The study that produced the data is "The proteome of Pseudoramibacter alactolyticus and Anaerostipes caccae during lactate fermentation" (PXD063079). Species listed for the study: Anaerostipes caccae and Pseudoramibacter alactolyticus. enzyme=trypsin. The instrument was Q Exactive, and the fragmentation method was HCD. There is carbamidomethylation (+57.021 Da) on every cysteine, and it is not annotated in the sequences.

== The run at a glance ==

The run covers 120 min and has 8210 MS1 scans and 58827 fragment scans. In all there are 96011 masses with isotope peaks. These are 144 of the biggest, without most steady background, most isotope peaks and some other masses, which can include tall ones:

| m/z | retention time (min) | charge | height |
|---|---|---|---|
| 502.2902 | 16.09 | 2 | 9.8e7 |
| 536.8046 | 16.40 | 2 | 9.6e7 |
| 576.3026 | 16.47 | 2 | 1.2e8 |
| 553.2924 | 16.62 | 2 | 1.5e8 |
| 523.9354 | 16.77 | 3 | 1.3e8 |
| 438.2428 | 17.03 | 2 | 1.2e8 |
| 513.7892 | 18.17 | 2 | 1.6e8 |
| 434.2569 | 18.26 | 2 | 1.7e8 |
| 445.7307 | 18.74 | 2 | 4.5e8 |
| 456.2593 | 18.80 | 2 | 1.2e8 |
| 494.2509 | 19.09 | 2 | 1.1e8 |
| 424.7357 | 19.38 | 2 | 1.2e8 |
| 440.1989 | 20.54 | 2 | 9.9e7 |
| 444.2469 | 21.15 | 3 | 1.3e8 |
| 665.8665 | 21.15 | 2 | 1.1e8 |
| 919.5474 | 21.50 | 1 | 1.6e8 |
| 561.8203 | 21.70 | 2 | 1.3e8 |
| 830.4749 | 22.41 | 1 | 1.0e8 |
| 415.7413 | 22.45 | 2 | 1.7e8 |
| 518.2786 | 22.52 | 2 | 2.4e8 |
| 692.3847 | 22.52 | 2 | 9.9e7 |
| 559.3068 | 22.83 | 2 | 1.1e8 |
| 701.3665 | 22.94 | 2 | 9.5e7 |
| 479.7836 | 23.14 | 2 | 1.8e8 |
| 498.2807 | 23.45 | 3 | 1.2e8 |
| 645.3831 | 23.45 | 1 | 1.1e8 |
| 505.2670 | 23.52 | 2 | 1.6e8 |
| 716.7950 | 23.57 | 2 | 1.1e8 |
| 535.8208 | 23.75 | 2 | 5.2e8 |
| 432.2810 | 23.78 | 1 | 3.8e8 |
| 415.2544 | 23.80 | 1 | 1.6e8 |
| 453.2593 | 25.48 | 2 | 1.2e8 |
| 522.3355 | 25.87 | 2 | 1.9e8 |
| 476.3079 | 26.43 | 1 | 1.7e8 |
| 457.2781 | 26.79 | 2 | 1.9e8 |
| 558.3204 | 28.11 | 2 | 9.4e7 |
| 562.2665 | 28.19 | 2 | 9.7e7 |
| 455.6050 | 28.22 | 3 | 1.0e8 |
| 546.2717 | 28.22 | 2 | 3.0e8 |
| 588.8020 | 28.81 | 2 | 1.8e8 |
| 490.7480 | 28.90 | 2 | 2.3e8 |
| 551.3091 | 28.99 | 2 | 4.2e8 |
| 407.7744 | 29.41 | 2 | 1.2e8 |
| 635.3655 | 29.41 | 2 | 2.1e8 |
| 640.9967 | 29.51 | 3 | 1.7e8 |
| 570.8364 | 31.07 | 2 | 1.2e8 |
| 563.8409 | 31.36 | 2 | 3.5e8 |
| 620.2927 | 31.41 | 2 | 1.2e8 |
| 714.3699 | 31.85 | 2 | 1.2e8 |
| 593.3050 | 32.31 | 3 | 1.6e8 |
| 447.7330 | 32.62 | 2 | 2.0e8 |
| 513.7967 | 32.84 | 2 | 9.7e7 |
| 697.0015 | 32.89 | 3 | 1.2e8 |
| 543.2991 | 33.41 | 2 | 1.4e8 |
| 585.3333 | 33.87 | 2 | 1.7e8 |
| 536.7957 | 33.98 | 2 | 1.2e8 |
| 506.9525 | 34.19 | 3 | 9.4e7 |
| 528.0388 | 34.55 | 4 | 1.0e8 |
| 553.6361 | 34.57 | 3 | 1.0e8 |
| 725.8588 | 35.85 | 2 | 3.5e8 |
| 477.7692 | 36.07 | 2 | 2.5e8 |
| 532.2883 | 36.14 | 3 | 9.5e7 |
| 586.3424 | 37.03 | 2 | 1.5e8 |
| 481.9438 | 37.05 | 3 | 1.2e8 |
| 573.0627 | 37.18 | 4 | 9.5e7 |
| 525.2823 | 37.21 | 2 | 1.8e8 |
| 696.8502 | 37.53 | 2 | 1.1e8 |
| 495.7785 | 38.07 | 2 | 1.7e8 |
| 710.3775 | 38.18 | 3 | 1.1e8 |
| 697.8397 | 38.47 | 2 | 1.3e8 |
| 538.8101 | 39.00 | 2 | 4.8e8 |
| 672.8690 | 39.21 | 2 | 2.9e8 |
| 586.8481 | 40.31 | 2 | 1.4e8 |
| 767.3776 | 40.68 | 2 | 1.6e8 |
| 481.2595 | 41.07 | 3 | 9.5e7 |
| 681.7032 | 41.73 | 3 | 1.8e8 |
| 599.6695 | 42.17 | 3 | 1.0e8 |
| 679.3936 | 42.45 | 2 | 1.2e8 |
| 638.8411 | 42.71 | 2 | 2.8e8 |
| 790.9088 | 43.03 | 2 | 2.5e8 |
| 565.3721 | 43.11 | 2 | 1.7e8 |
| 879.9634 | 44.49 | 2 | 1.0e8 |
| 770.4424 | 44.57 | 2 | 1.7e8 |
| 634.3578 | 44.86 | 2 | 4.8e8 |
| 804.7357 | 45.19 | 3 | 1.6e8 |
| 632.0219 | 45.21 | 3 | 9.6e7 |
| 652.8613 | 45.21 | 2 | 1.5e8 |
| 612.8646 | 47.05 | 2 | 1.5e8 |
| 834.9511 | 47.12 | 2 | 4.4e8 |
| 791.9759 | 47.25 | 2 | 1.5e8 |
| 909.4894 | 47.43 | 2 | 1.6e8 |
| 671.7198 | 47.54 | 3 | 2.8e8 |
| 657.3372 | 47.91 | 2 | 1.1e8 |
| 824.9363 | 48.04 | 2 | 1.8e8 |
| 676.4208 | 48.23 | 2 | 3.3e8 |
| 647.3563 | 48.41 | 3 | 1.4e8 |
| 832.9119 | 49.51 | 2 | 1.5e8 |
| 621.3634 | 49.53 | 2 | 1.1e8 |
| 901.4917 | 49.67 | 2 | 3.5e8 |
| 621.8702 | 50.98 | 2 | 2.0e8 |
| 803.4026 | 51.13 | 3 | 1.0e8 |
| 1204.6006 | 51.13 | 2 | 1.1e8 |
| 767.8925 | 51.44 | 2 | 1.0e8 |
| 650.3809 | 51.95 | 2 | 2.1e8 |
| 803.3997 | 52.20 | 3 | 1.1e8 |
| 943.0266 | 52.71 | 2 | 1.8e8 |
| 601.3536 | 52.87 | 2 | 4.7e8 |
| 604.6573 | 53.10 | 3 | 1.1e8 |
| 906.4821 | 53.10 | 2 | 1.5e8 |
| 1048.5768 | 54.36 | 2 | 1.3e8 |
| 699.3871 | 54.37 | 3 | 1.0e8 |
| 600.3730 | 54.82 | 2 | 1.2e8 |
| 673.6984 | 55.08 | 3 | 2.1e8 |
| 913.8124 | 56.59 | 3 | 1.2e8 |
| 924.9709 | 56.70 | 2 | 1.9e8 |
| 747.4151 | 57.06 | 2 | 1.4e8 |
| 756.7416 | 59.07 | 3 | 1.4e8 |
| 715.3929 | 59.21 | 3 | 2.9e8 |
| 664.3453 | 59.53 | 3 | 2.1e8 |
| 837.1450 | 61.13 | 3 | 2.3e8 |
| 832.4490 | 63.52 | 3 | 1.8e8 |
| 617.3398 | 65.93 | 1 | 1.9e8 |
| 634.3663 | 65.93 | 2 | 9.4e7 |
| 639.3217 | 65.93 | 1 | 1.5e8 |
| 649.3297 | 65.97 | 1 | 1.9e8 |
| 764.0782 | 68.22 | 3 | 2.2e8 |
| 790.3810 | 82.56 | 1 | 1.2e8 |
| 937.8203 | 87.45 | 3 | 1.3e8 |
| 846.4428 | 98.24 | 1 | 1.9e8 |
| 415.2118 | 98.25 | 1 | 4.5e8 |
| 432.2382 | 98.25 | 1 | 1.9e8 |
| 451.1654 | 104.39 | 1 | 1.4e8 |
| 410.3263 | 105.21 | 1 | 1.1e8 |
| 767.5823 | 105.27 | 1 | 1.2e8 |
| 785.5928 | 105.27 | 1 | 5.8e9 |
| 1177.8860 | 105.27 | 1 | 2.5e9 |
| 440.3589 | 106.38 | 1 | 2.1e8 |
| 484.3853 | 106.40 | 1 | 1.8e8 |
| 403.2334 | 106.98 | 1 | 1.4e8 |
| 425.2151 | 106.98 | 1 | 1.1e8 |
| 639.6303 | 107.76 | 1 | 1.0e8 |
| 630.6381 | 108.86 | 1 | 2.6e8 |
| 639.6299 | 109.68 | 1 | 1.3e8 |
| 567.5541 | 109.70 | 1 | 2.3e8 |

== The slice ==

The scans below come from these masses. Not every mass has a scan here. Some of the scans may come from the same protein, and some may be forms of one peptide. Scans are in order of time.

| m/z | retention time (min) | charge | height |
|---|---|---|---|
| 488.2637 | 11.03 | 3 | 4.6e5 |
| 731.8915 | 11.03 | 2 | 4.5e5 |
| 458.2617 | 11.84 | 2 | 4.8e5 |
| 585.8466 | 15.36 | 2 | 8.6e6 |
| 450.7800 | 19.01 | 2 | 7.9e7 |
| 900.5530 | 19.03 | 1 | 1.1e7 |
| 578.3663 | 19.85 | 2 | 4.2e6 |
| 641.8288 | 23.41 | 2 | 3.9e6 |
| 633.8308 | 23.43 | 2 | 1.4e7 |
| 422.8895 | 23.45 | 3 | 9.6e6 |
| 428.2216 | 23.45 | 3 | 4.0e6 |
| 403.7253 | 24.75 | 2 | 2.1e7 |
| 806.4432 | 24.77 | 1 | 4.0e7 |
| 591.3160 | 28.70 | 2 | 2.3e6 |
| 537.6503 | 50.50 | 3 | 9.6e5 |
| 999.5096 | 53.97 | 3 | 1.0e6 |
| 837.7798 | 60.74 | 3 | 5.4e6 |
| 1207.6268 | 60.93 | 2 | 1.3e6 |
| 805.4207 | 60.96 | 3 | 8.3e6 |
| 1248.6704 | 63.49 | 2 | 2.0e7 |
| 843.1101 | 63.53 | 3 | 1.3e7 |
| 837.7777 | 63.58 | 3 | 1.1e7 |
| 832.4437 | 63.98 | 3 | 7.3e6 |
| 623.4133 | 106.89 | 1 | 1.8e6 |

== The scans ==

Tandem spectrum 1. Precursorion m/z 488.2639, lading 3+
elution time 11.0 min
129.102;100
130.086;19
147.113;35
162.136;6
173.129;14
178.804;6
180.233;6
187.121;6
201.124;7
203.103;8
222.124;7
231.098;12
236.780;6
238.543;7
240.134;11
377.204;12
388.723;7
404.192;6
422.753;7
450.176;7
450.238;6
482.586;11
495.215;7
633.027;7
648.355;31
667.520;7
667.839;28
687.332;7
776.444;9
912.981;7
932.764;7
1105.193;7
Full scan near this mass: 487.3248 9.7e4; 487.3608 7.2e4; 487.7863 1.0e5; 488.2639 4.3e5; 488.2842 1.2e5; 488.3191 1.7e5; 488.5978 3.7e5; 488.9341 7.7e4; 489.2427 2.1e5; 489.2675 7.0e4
Putative peptide: KTEEAQKGTITEK
How sure: 0.90
Marked peaks: {"y1-H2O+": 129.102, "y1-NH3+": 130.086, "y1+": 147.113, "y3+": 377.204, "y7++": 388.723, "p-NH3+++": 482.586, "y6+": 648.355, "y12++": 667.839, "b6+": 687.332, "y7+": 776.444}

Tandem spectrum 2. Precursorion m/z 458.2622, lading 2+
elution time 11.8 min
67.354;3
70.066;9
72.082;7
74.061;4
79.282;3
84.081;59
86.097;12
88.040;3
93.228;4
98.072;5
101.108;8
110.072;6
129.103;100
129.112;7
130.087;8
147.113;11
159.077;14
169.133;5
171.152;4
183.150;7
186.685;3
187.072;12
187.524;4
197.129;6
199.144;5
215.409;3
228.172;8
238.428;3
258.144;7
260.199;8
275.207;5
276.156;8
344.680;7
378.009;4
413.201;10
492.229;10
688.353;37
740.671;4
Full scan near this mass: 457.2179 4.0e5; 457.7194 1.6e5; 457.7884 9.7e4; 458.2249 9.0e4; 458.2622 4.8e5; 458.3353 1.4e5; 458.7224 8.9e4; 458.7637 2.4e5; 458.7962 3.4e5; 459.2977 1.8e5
Putative peptide: KVPVTDEK
How sure: 0.98
Marked peaks: {"immonium P": 70.066, "immonium V": 72.082, "immonium T": 74.061, "immonium K-NH3": 84.081, "immonium D": 88.040, "a1+": 101.108, "y1-H2O+": 129.103, "y1-NH3+": 130.087, "y1+": 147.113, "b2+": 228.172, "y2-H2O+": 258.144, "y2+": 276.156, "y6++": 344.680, "int PVTD": 413.201, "y4+": 492.229, "y6+": 688.353}

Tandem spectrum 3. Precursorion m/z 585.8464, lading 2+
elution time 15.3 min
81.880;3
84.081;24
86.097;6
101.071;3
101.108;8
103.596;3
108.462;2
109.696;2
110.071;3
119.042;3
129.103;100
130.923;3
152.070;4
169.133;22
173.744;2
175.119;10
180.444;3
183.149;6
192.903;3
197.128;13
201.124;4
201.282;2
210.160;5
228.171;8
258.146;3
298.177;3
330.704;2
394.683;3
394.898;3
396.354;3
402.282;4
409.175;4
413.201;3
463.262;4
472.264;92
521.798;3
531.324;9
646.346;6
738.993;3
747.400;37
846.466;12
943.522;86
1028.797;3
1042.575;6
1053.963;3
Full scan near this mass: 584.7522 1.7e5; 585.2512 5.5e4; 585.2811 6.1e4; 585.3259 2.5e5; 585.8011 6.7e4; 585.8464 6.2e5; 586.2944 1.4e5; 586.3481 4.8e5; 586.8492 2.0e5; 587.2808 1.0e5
Against scan 2, the neutral mass is about 255.17 Da heavier. Recurring here: that scan's b2+. Moved by the same mass, divided by the ion's charge: that scan's y1+ to 402.282 (y3+ here), y2+ to 531.324 (y4+ here), y4+ to 747.400 (y6+ here), y6+ to 943.522 (y8+ here), y6++ to 472.264 (y8++ here).
Putative peptide: KVPVTDEKVR
How sure: 0.99
Marked peaks: {"immonium K-NH3": 84.081, "a1+": 101.108, "int VP-CO": 169.133, "y1+": 175.119, "int VP": 197.128, "int VT": 201.124, "b2-H2O+": 210.160, "b2+": 228.171, "int EK": 258.146, "int PVT": 298.177, "y3+": 402.282, "int PVTD": 413.201, "y8-H2O++": 463.262, "y8++": 472.264, "y9++": 521.798, "y4+": 531.324, "y5+": 646.346, "y6+": 747.400, "y7+": 846.466, "y8+": 943.522}

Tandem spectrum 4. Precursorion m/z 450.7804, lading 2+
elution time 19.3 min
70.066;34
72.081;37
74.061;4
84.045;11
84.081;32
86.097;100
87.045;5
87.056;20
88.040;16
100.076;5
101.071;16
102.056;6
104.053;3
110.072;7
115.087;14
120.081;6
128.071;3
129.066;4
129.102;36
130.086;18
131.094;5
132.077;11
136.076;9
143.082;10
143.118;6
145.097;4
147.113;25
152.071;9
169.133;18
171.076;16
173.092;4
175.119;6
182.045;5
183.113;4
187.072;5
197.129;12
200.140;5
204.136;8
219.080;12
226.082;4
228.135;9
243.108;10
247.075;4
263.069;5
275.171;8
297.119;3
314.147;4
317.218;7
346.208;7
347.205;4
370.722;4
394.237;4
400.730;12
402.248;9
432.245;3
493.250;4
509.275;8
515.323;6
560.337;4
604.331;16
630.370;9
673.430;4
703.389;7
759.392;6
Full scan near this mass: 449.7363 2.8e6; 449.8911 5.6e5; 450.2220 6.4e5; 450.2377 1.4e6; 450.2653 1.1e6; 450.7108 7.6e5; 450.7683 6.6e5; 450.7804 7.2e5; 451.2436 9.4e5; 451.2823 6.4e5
Putative peptide: LNIKDAVK
How sure: 0.99
Marked peaks: {"immonium V": 72.081, "immonium K-NH3": 84.081, "immonium L/I": 86.097, "immonium N": 87.056, "immonium D": 88.040, "y1-H2O+": 129.102, "y1-NH3+": 130.086, "y1+": 147.113, "a2+": 200.140, "b2+": 228.135, "y3+": 317.218, "y7++": 394.237, "y4+": 432.245, "y5+": 560.337, "y6+": 673.430}

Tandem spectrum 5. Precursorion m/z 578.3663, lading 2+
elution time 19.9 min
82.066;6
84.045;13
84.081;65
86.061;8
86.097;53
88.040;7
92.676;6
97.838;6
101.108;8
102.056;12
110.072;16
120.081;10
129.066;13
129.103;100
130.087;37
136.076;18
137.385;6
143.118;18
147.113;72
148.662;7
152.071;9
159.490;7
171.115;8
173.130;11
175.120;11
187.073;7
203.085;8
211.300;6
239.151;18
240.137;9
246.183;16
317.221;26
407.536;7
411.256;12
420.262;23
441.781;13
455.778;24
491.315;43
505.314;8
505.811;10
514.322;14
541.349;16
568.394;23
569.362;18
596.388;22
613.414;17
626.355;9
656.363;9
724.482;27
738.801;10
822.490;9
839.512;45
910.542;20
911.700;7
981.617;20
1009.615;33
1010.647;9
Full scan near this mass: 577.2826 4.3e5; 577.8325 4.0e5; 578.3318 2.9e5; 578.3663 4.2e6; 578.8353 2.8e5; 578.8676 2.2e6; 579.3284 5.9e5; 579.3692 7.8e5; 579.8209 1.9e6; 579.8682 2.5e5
Putative peptide: VRLNIKDAVK
How sure: 0.99
Marked peaks: {"immonium K-NH3": 84.081, "immonium L/I": 86.097, "immonium D": 88.040, "immonium K": 101.108, "y1-H2O+": 129.103, "y1-NH3+": 130.087, "int AV-CO": 143.118, "y1+": 147.113, "int AV": 171.115, "int DA": 187.073, "b2-NH3+": 239.151, "y2+": 246.183, "y3+": 317.221, "b7-H2O++": 411.256, "b7++": 420.262, "y8-H2O++": 441.781, "b8++": 455.778, "b9++": 505.314, "b9++ isotope": 505.811, "a5+": 568.394, "p-H2O++": 569.362, "b5+": 596.388, "b6+": 724.482, "b7-NH3+": 822.490, "b7+": 839.512, "b8+": 910.542, "a9+": 981.617, "b9+": 1009.615}

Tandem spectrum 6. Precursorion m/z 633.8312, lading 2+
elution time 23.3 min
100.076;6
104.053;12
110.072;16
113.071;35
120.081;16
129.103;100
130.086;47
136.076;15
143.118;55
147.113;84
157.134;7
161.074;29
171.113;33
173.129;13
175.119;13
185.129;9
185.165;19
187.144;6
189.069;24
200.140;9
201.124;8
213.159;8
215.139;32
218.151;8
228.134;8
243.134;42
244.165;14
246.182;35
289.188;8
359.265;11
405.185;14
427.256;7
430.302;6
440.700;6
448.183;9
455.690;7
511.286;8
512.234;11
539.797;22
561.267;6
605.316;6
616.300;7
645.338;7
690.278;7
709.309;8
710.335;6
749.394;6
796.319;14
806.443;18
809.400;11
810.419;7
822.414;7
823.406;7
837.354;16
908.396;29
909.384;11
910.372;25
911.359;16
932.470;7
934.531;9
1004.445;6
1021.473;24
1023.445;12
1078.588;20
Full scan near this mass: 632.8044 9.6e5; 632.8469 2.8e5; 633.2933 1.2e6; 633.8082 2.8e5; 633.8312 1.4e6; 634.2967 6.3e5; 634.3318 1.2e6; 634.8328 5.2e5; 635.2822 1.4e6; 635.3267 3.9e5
Putative peptide: GMGSKDNFALVK
How sure: 0.99
Marked peaks: {"immonium M": 104.053, "immonium F": 120.081, "y1-H2O+": 129.103, "y1-NH3+": 130.086, "y1+": 147.113, "a2+": 161.074, "b2+": 189.069, "y2+": 246.182, "y3+": 359.265, "y4+": 430.302, "int DNFA": 448.183, "y9++": 511.286, "y10++": 539.797, "y11++": 605.316, "b7+": 690.278, "y7+": 806.443, "b8+": 837.354, "b9+": 908.396, "y8+": 934.531, "b10-NH3+": 1004.445, "b10+": 1021.473, "y10+": 1078.588}

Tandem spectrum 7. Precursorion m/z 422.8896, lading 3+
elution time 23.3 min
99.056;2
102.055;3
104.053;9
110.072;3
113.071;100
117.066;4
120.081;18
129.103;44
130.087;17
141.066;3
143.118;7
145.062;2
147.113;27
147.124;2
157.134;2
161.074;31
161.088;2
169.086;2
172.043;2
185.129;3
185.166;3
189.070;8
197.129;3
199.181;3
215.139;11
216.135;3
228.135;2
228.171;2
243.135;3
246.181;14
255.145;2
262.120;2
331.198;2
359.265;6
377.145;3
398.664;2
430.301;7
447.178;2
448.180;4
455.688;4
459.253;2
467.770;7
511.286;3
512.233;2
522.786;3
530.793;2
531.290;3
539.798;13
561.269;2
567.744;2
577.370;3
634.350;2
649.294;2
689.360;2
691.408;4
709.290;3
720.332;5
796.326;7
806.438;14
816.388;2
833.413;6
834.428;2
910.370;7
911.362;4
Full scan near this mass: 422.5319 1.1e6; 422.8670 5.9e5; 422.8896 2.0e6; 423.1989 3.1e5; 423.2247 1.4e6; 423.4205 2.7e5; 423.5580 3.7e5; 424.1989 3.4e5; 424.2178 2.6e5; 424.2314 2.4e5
The same neutral mass as scan 6, in a different charge state and at about the same time. Shared peaks include that scan's b2+, y1+, y2+, y3+, y4+, y7+, y9++ and y10++.
Putative peptide: GMGSKDNFALVK
How sure: 0.99
Marked peaks: {"immonium M": 104.053, "int GS-CO": 117.066, "immonium F": 120.081, "y1-H2O+": 129.103, "y1-NH3+": 130.087, "int GS": 145.062, "y1+": 147.113, "int AL-CO": 157.134, "a2+": 161.074, "int AL": 185.129, "b2+": 189.070, "int SK": 216.135, "y2-H2O+": 228.171, "y2+": 246.181, "int NF": 262.120, "y3+": 359.265, "int DNF": 377.145, "y4+": 430.301, "int DNFA": 448.180, "y8-NH3++": 459.253, "y8++": 467.770, "y9++": 511.286, "y10-H2O++": 530.793, "y10-NH3++": 531.290, "y10++": 539.798, "y5+": 577.370, "y6+": 691.408, "y7+": 806.438}

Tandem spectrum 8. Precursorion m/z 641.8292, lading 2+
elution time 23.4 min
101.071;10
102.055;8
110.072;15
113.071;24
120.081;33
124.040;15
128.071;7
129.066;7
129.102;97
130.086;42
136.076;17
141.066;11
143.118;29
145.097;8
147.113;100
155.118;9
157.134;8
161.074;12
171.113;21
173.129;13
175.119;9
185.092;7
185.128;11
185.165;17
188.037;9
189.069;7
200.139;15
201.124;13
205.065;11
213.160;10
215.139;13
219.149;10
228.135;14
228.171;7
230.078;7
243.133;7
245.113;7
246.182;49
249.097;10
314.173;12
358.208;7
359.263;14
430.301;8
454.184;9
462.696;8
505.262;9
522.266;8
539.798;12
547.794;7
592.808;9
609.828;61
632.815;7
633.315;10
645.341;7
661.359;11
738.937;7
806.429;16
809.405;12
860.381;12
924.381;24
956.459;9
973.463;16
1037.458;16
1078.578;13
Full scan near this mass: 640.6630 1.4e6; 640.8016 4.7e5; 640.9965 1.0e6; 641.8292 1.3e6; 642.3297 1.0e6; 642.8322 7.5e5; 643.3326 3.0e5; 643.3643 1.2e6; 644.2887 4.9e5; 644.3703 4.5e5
Against scan 6, the neutral mass is about 16.00 Da heavier. The peaks in common include that scan's y1+, y2+, y3+, y4+, y7+, y10+ and y10++. Moved by the same mass: scan 6's b2+ to 205.065, b9+ to 924.381, b10+ to 1037.458.
Putative peptide: GM(+15.99)GSKDNFALVK
How sure: 0.99
Marked peaks: {"immonium F": 120.081, "y1-H2O+": 129.102, "y1-NH3+": 130.086, "b2-CH4SO+": 141.066, "y1+": 147.113, "b2+": 205.065, "y2-H2O+": 228.171, "y2+": 246.182, "y3+": 359.263, "y4+": 430.301, "b9-NH3++": 454.184, "b9++": 462.696, "y10++": 539.798, "p-CH4SO++": 609.828, "p-H2O++": 632.815, "p-NH3++": 633.315, "y7+": 806.429, "b9-CH4SO+": 860.381, "b9+": 924.381, "b10-CH4SO+": 973.463, "b10+": 1037.458, "y10+": 1078.578}

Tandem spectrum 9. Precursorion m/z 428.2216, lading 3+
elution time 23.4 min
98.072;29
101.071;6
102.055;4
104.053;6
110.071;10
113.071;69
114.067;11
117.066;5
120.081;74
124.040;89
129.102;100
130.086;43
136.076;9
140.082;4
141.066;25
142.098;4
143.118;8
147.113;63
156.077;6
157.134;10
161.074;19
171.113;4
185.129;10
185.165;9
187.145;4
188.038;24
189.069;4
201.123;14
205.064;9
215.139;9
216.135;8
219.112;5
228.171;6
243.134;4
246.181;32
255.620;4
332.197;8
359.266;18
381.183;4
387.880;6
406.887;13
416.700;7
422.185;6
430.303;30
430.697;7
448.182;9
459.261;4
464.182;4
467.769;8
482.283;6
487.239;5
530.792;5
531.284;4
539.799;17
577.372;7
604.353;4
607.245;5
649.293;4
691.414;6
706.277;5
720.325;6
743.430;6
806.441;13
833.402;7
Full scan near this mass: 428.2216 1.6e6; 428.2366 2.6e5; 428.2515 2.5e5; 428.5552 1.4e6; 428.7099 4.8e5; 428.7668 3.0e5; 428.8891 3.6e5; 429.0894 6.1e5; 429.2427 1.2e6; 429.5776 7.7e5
The same neutral mass as scan 8, in a different charge state and at about the same time. Shared peaks include that scan's b2+, y1+, y2+, y3+, y4+, y7+ and y10++.
Putative peptide: GM(+15.99)GSKDNFALVK
How sure: 0.99
Marked peaks: {"immonium M": 104.053, "immonium F": 120.081, "y1-H2O+": 129.102, "y1-NH3+": 130.086, "b2-CH4SO+": 141.066, "y1+": 147.113, "b2+": 205.064, "y2-H2O+": 228.171, "y2+": 246.181, "int FAL": 332.197, "y3+": 359.266, "p-CH4SO+++": 406.887, "y4+": 430.303, "int DNFA": 448.182, "y8-NH3++": 459.261, "y8++": 467.769, "y10-H2O++": 530.792, "y10-NH3++": 531.284, "y10++": 539.799, "y5+": 577.372, "y6+": 691.414, "b7+": 706.277, "y7+": 806.441}

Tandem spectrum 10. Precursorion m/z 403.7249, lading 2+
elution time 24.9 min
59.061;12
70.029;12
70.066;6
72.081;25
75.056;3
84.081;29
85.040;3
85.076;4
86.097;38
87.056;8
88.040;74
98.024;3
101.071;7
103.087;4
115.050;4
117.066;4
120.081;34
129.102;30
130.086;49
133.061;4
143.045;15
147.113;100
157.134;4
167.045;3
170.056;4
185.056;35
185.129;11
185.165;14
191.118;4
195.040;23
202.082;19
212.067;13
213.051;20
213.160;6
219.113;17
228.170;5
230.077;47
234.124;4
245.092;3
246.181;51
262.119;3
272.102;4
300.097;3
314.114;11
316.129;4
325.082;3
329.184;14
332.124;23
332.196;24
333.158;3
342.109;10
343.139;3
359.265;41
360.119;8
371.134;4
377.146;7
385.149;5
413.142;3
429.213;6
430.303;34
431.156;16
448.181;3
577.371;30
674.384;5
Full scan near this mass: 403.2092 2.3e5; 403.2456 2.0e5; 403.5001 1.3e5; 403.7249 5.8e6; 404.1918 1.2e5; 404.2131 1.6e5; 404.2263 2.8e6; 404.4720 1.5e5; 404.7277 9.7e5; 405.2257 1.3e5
Relative to scan 7, the neutral mass is about 460.21 Da lighter. Recurring here: scan 7's y1+, y2+, y3+, y4+ and y5+.
Putative peptide: DNFALVK
How sure: 0.99
Marked peaks: {"immonium V": 72.081, "immonium K-NH3": 84.081, "immonium L/I": 86.097, "immonium N": 87.056, "a1+": 88.040, "immonium F": 120.081, "y1-H2O+": 129.102, "y1-NH3+": 130.086, "y1+": 147.113, "int AL-CO": 157.134, "int AL": 185.129, "int LV-CO": 185.165, "int FA-CO": 191.118, "a2+": 202.082, "b2-H2O+": 212.067, "b2-NH3+": 213.051, "int LV": 213.160, "int FA": 219.113, "y2-H2O+": 228.170, "b2+": 230.077, "int NF-CO": 234.124, "y2+": 246.181, "int NF": 262.119, "int FAL": 332.196, "int NFA": 333.158, "y3+": 359.265, "b3-NH3+": 360.119, "b3+": 377.146, "y4+": 430.303, "b4-NH3+": 431.156, "b4+": 448.181, "y5+": 577.371, "y6-NH3+": 674.384}

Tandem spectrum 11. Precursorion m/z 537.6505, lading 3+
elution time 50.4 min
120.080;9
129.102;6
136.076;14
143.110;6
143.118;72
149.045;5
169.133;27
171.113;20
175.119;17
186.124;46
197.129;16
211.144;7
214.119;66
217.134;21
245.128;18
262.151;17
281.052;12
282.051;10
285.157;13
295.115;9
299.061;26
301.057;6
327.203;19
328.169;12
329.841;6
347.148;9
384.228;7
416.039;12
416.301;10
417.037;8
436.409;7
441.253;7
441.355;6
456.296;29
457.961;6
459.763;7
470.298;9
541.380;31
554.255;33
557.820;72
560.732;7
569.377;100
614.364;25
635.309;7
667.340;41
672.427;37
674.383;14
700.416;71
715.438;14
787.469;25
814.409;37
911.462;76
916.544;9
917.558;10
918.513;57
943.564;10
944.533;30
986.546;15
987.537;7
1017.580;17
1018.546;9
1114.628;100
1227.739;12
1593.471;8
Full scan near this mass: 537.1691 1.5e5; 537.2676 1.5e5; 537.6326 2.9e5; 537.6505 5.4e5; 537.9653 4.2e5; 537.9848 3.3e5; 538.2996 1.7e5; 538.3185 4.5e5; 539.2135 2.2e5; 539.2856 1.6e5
Putative peptide: AVNVLPVMIEEIRK
How sure: 0.99
Marked peaks: {"y1-H2O+": 129.102, "a2+": 143.118, "b2+": 171.113, "b3+": 285.157, "int NVL": 327.203, "int PVM": 328.169, "b4+": 384.228, "y3+": 416.301, "int LPVM": 441.253, "y7++": 459.763, "y9++": 557.820, "y10++": 614.364, "y5+": 674.383, "y6+": 787.469, "y7+": 918.513, "y8+": 1017.580, "y9+": 1114.628}

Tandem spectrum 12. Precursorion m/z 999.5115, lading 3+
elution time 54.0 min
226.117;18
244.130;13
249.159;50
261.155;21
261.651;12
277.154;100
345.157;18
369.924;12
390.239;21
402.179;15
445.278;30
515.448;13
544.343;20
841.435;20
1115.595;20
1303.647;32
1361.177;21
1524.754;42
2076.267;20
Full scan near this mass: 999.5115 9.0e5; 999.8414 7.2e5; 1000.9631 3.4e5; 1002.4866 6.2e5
Putative peptide: LYIACGISGATQHVSGIMNSDYIVAINK picked at isotope +1
How sure: 0.60
Marked peaks: {"y2-NH3+": 244.130, "a2+": 249.159, "y2+": 261.155, "b2+": 277.154, "int IAC": 345.157, "b3+": 390.239, "int IACG": 402.179, "y4+": 445.278, "y5+": 544.343, "y25++": 1303.647, "y14+": 1524.754}

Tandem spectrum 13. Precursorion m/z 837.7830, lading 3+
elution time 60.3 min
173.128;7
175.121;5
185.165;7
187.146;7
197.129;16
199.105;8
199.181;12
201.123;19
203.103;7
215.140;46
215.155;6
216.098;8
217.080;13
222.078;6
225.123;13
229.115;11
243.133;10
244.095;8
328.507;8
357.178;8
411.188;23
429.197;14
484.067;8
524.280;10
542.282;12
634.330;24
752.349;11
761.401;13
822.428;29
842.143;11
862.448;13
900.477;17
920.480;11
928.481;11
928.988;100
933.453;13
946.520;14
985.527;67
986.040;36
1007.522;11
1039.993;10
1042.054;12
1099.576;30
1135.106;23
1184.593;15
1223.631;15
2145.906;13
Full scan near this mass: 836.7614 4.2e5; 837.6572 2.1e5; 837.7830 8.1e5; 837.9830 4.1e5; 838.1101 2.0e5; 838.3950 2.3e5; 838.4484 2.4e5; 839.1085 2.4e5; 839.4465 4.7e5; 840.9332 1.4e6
Putative peptide: ELADLLGGVVGATRPAIEDGW(+15.99)ISR
How sure: 0.35
Marked peaks: {"int IS-CO": 173.128, "y1+": 175.121, "int IS": 201.123, "a2+": 215.140, "b2-H2O+": 225.123, "b2+": 243.133, "b4-H2O+": 411.188, "b4+": 429.197, "b5-H2O+": 524.280, "b5+": 542.282, "y5+": 634.330, "y15++": 822.428, "y17++": 900.477, "y18-NH3++": 920.480, "y18++": 928.988, "y19++": 985.527, "y20++": 1042.054, "y21++": 1099.576, "y22++": 1135.106}

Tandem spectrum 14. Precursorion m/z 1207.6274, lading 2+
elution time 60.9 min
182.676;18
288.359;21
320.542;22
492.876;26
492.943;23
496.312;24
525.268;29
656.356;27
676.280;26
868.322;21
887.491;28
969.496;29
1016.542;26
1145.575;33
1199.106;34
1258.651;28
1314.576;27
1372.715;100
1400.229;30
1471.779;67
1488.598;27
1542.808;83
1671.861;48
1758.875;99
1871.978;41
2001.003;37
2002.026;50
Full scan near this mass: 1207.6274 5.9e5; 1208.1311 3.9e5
Putative peptide: DAVKEISEAVNLEEAEVIVSGGR
How sure: 0.99
Marked peaks: {"b5-H2O+": 525.268, "b6+": 656.356, "y9+": 887.491, "y10+": 1016.542, "y11+": 1145.575, "p-NH3++": 1199.106, "y12+": 1258.651, "y13+": 1372.715, "y14+": 1471.779, "y15+": 1542.808, "y16+": 1671.861, "y17+": 1758.875, "y18+": 1871.978, "y19+": 2001.003}

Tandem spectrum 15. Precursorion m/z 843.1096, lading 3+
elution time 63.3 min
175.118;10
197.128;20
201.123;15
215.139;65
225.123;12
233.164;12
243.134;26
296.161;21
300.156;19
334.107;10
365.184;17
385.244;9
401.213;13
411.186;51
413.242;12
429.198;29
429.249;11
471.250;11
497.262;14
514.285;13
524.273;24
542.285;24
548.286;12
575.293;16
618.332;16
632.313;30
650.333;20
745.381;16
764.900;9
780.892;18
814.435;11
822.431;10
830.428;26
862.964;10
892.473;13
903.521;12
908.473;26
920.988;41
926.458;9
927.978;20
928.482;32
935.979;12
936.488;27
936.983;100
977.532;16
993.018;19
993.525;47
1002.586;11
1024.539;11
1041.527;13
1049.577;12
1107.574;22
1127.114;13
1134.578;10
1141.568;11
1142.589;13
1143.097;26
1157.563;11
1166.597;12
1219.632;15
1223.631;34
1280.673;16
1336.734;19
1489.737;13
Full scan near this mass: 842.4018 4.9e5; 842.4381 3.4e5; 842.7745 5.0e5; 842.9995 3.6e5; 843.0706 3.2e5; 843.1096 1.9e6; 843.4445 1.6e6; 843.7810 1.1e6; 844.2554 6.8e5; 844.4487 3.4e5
Putative peptide: ELADLLGGVVGATRPAIEDGW(+31.99)ISR
How sure: 0.30
Marked peaks: {"y1+": 175.118, "int IS": 201.123, "a2+": 215.139, "b2-H2O+": 225.123, "b2+": 243.134, "b3-H2O+": 296.161, "int LAD": 300.156, "b4-H2O+": 411.186, "int LADL": 413.242, "b4+": 429.198, "a5+": 514.285, "b5-H2O+": 524.273, "b5+": 542.285, "y4-H2O+": 575.293, "y5-H2O+": 632.313, "y5+": 650.333, "y14++": 780.892, "y15++": 830.428, "y17++": 908.473, "y18-H2O++": 927.978, "y18-H2O++ isotope": 928.482, "y18++": 936.983, "y19++": 993.525, "y21++": 1107.574, "y22-NH3++": 1134.578, "y22++": 1143.097, "y10-H2O+": 1157.563}

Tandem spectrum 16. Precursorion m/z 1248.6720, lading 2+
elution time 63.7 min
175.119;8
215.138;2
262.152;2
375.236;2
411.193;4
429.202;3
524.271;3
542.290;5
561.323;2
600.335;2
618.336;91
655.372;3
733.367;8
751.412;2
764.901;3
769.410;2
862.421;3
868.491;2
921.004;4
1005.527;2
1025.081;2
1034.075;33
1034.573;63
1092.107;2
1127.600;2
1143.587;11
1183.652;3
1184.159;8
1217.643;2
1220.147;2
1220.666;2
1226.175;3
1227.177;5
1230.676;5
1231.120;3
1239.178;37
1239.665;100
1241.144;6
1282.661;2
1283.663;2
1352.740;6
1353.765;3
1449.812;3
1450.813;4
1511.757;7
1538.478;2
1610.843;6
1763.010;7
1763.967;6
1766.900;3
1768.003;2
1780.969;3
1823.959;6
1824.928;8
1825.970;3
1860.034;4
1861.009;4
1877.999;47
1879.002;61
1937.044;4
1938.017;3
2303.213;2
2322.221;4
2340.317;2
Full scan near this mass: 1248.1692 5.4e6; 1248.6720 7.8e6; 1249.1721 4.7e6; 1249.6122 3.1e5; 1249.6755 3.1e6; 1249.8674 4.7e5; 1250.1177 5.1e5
Putative peptide: ELADLLGGVVGATRPAIEDGWISR picked at isotope +1
How sure: 0.99
Marked peaks: {"y1+": 175.119, "a2+": 215.138, "y2+": 262.152, "y3+": 375.236, "b4-H2O+": 411.193, "b4+": 429.202, "b5-H2O+": 524.271, "b5+": 542.290, "y4+": 561.323, "y5-H2O+": 600.335, "y5+": 618.336, "b6+": 655.372, "y6+": 733.367, "b8-H2O+": 751.412, "y14++": 764.901, "b8+": 769.410, "y7+": 862.421, "b9+": 868.491, "y18++": 921.004, "y20-H2O++": 1025.081, "y20++": 1034.075, "y20++ isotope": 1034.573, "y10+": 1143.587, "y23++": 1183.652, "y23++ isotope": 1184.159, "p-H2O++": 1239.178, "p-NH3++": 1239.665, "y11-NH3+": 1282.661, "y11-NH3+ isotope": 1283.663, "b14+": 1352.740, "b15+": 1449.812, "b15+ isotope": 1450.813, "y14-NH3+": 1511.757, "y15-NH3+": 1610.843, "b18+": 1763.010, "y17-NH3+": 1766.900, "y18-NH3+": 1823.959, "b19-NH3+": 1861.009, "b19+": 1877.999, "b19+ isotope": 1879.002, "y19-NH3+": 1937.044, "b23-H2O+": 2303.213}

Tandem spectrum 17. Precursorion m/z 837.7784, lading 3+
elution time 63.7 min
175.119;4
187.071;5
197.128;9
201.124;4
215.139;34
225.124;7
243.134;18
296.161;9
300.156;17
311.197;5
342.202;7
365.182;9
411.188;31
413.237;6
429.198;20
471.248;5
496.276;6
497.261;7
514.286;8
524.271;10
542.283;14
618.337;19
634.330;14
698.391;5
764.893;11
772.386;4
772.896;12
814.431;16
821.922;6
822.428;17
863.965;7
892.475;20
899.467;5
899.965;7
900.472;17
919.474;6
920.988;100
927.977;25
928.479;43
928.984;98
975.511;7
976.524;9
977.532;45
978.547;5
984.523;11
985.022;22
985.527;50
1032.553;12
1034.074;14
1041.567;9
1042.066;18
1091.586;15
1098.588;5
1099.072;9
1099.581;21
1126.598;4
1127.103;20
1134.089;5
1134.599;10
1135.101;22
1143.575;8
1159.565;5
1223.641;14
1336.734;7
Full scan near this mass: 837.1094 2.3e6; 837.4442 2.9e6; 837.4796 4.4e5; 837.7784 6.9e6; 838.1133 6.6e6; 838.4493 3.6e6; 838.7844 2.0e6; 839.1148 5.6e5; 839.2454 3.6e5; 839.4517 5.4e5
Putative peptide: ELADLLGGVVGATRPAIEDGW(+15.99)ISR
How sure: 0.25
Other contenders: ELADLLGGVVGATRP(+15.99)AIEDGWISR (prob. 0.10)
The peaks do not settle the modification site.
Marked peaks (first sequence): {"y1+": 175.119, "int AD": 187.071, "int IS": 201.124, "a2+": 215.139, "b2-H2O+": 225.124, "b2+": 243.134, "b3-H2O+": 296.161, "int LAD": 300.156, "int DLL": 342.202, "b4-H2O+": 411.188, "int LADL": 413.237, "b4+": 429.198, "a5+": 514.286, "b5-H2O+": 524.271, "b5+": 542.283, "y5+": 634.330, "y14++": 772.896, "y15++": 822.428, "y17++": 900.472, "y18++": 928.984, "y19-H2O++": 976.524, "y19++": 985.527, "y20++": 1042.066, "y21++": 1099.581, "y22++": 1135.101, "y10+": 1159.565}

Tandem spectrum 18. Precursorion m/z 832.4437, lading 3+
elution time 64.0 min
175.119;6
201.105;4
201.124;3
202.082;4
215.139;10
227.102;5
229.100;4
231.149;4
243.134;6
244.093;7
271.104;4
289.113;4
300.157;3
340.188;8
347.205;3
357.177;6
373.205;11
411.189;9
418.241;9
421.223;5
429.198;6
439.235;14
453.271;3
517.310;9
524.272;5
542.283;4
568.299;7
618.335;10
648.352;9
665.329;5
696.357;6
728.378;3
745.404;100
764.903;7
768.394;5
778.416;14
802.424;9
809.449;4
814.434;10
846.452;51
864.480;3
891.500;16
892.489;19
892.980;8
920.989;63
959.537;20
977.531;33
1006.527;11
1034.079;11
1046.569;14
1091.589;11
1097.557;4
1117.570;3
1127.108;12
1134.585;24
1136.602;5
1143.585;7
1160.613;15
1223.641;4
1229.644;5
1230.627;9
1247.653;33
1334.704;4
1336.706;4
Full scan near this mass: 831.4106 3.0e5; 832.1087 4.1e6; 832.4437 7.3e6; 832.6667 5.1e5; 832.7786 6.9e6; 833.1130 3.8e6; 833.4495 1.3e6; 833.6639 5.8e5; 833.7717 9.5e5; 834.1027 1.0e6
Putative peptide: ELADLLGGVVGATRPAIEDGWISR
How sure: 0.90
Marked peaks: {"y1+": 175.119, "a2+": 215.139, "b2+": 243.134, "int LAD": 300.157, "b4-H2O+": 411.189, "b4+": 429.198, "b5-H2O+": 524.272, "b5+": 542.283, "y5+": 618.335, "y14++": 764.903, "y15++": 814.434, "y18++": 920.989, "y19++": 977.531, "y20++": 1034.079, "y21++": 1091.589, "y22++": 1127.108, "y10+": 1143.585}
Probably co-isolated: KYFPELIDQISNSLTPMVATAR, 3+, precursor 832.11. Ions: y3+ 347.205, y4+ 418.241, b3+ 439.235, y5+ 517.310, y6+ 648.352, b5+ 665.329, y7+ 745.404, b6+ 778.416, y8+ 846.452, b7+ 891.500, y9+ 959.537, b8+ 1006.527, y10+ 1046.569, b9+ 1134.585, y11+ 1160.613, y12+ 1247.653, b11+ 1334.704

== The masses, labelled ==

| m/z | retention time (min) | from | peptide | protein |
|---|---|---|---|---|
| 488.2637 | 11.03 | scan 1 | KTEEAQKGTITEK | etfA |
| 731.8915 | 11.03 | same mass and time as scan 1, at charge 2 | KTEEAQKGTITEK | etfA |
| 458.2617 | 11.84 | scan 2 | KVPVTDEK | etfA |
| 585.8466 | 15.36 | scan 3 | KVPVTDEKVR | etfA |
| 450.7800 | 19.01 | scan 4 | LNIKDAVK | etfA |
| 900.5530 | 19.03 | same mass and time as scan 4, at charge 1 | LNIKDAVK | etfA |
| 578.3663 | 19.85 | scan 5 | VRLNIKDAVK | etfA |
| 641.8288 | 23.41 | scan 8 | GM(+15.99)GSKDNFALVK | etfA |
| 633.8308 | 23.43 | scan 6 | GMGSKDNFALVK | etfA |
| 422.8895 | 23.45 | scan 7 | GMGSKDNFALVK | etfA |
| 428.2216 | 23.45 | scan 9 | GM(+15.99)GSKDNFALVK | etfA |
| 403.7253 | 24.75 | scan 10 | DNFALVK | etfA |
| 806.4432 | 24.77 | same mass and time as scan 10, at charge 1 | DNFALVK | etfA |
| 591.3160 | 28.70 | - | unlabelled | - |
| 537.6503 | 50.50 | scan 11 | AVNVLPVMIEEIRK | etfA |
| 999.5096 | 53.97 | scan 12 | LYIACGISGATQHVSGIMNSDYIVAINK picked at isotope +1 (uncertain) | etfA, if the peptide is right |
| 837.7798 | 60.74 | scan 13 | ELADLLGGVVGATRPAIEDGW(+15.99)ISR (only a guess) | etfA, if the peptide is right |
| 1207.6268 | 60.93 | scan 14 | DAVKEISEAVNLEEAEVIVSGGR | etfA |
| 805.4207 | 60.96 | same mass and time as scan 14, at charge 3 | DAVKEISEAVNLEEAEVIVSGGR | etfA |
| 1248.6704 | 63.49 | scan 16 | ELADLLGGVVGATRPAIEDGWISR picked at isotope +1 | etfA |
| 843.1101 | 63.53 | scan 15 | ELADLLGGVVGATRPAIEDGW(+31.99)ISR (only a guess) | etfA, if the peptide is right |
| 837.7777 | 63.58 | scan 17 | ELADLLGGVVGATRPAIEDGW(+15.99)ISR (only a guess) | etfA, if the peptide is right |
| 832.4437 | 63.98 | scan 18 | ELADLLGGVVGATRPAIEDGWISR | etfA |
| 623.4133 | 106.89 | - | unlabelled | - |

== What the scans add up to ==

- Scans 1, 2, 3, 4, 5, 6, 7, 8, 9, 10, 11, 14, 16 and 18: 10 peptides of Electron transfer flavoprotein FAD-binding domain protein (etfA, B0MCQ6, Anaerostipes caccae). These scans cover residues 179-264 and 324-337 of its 342 residues. Scans 12, 13, 15 and 17 may belong here too.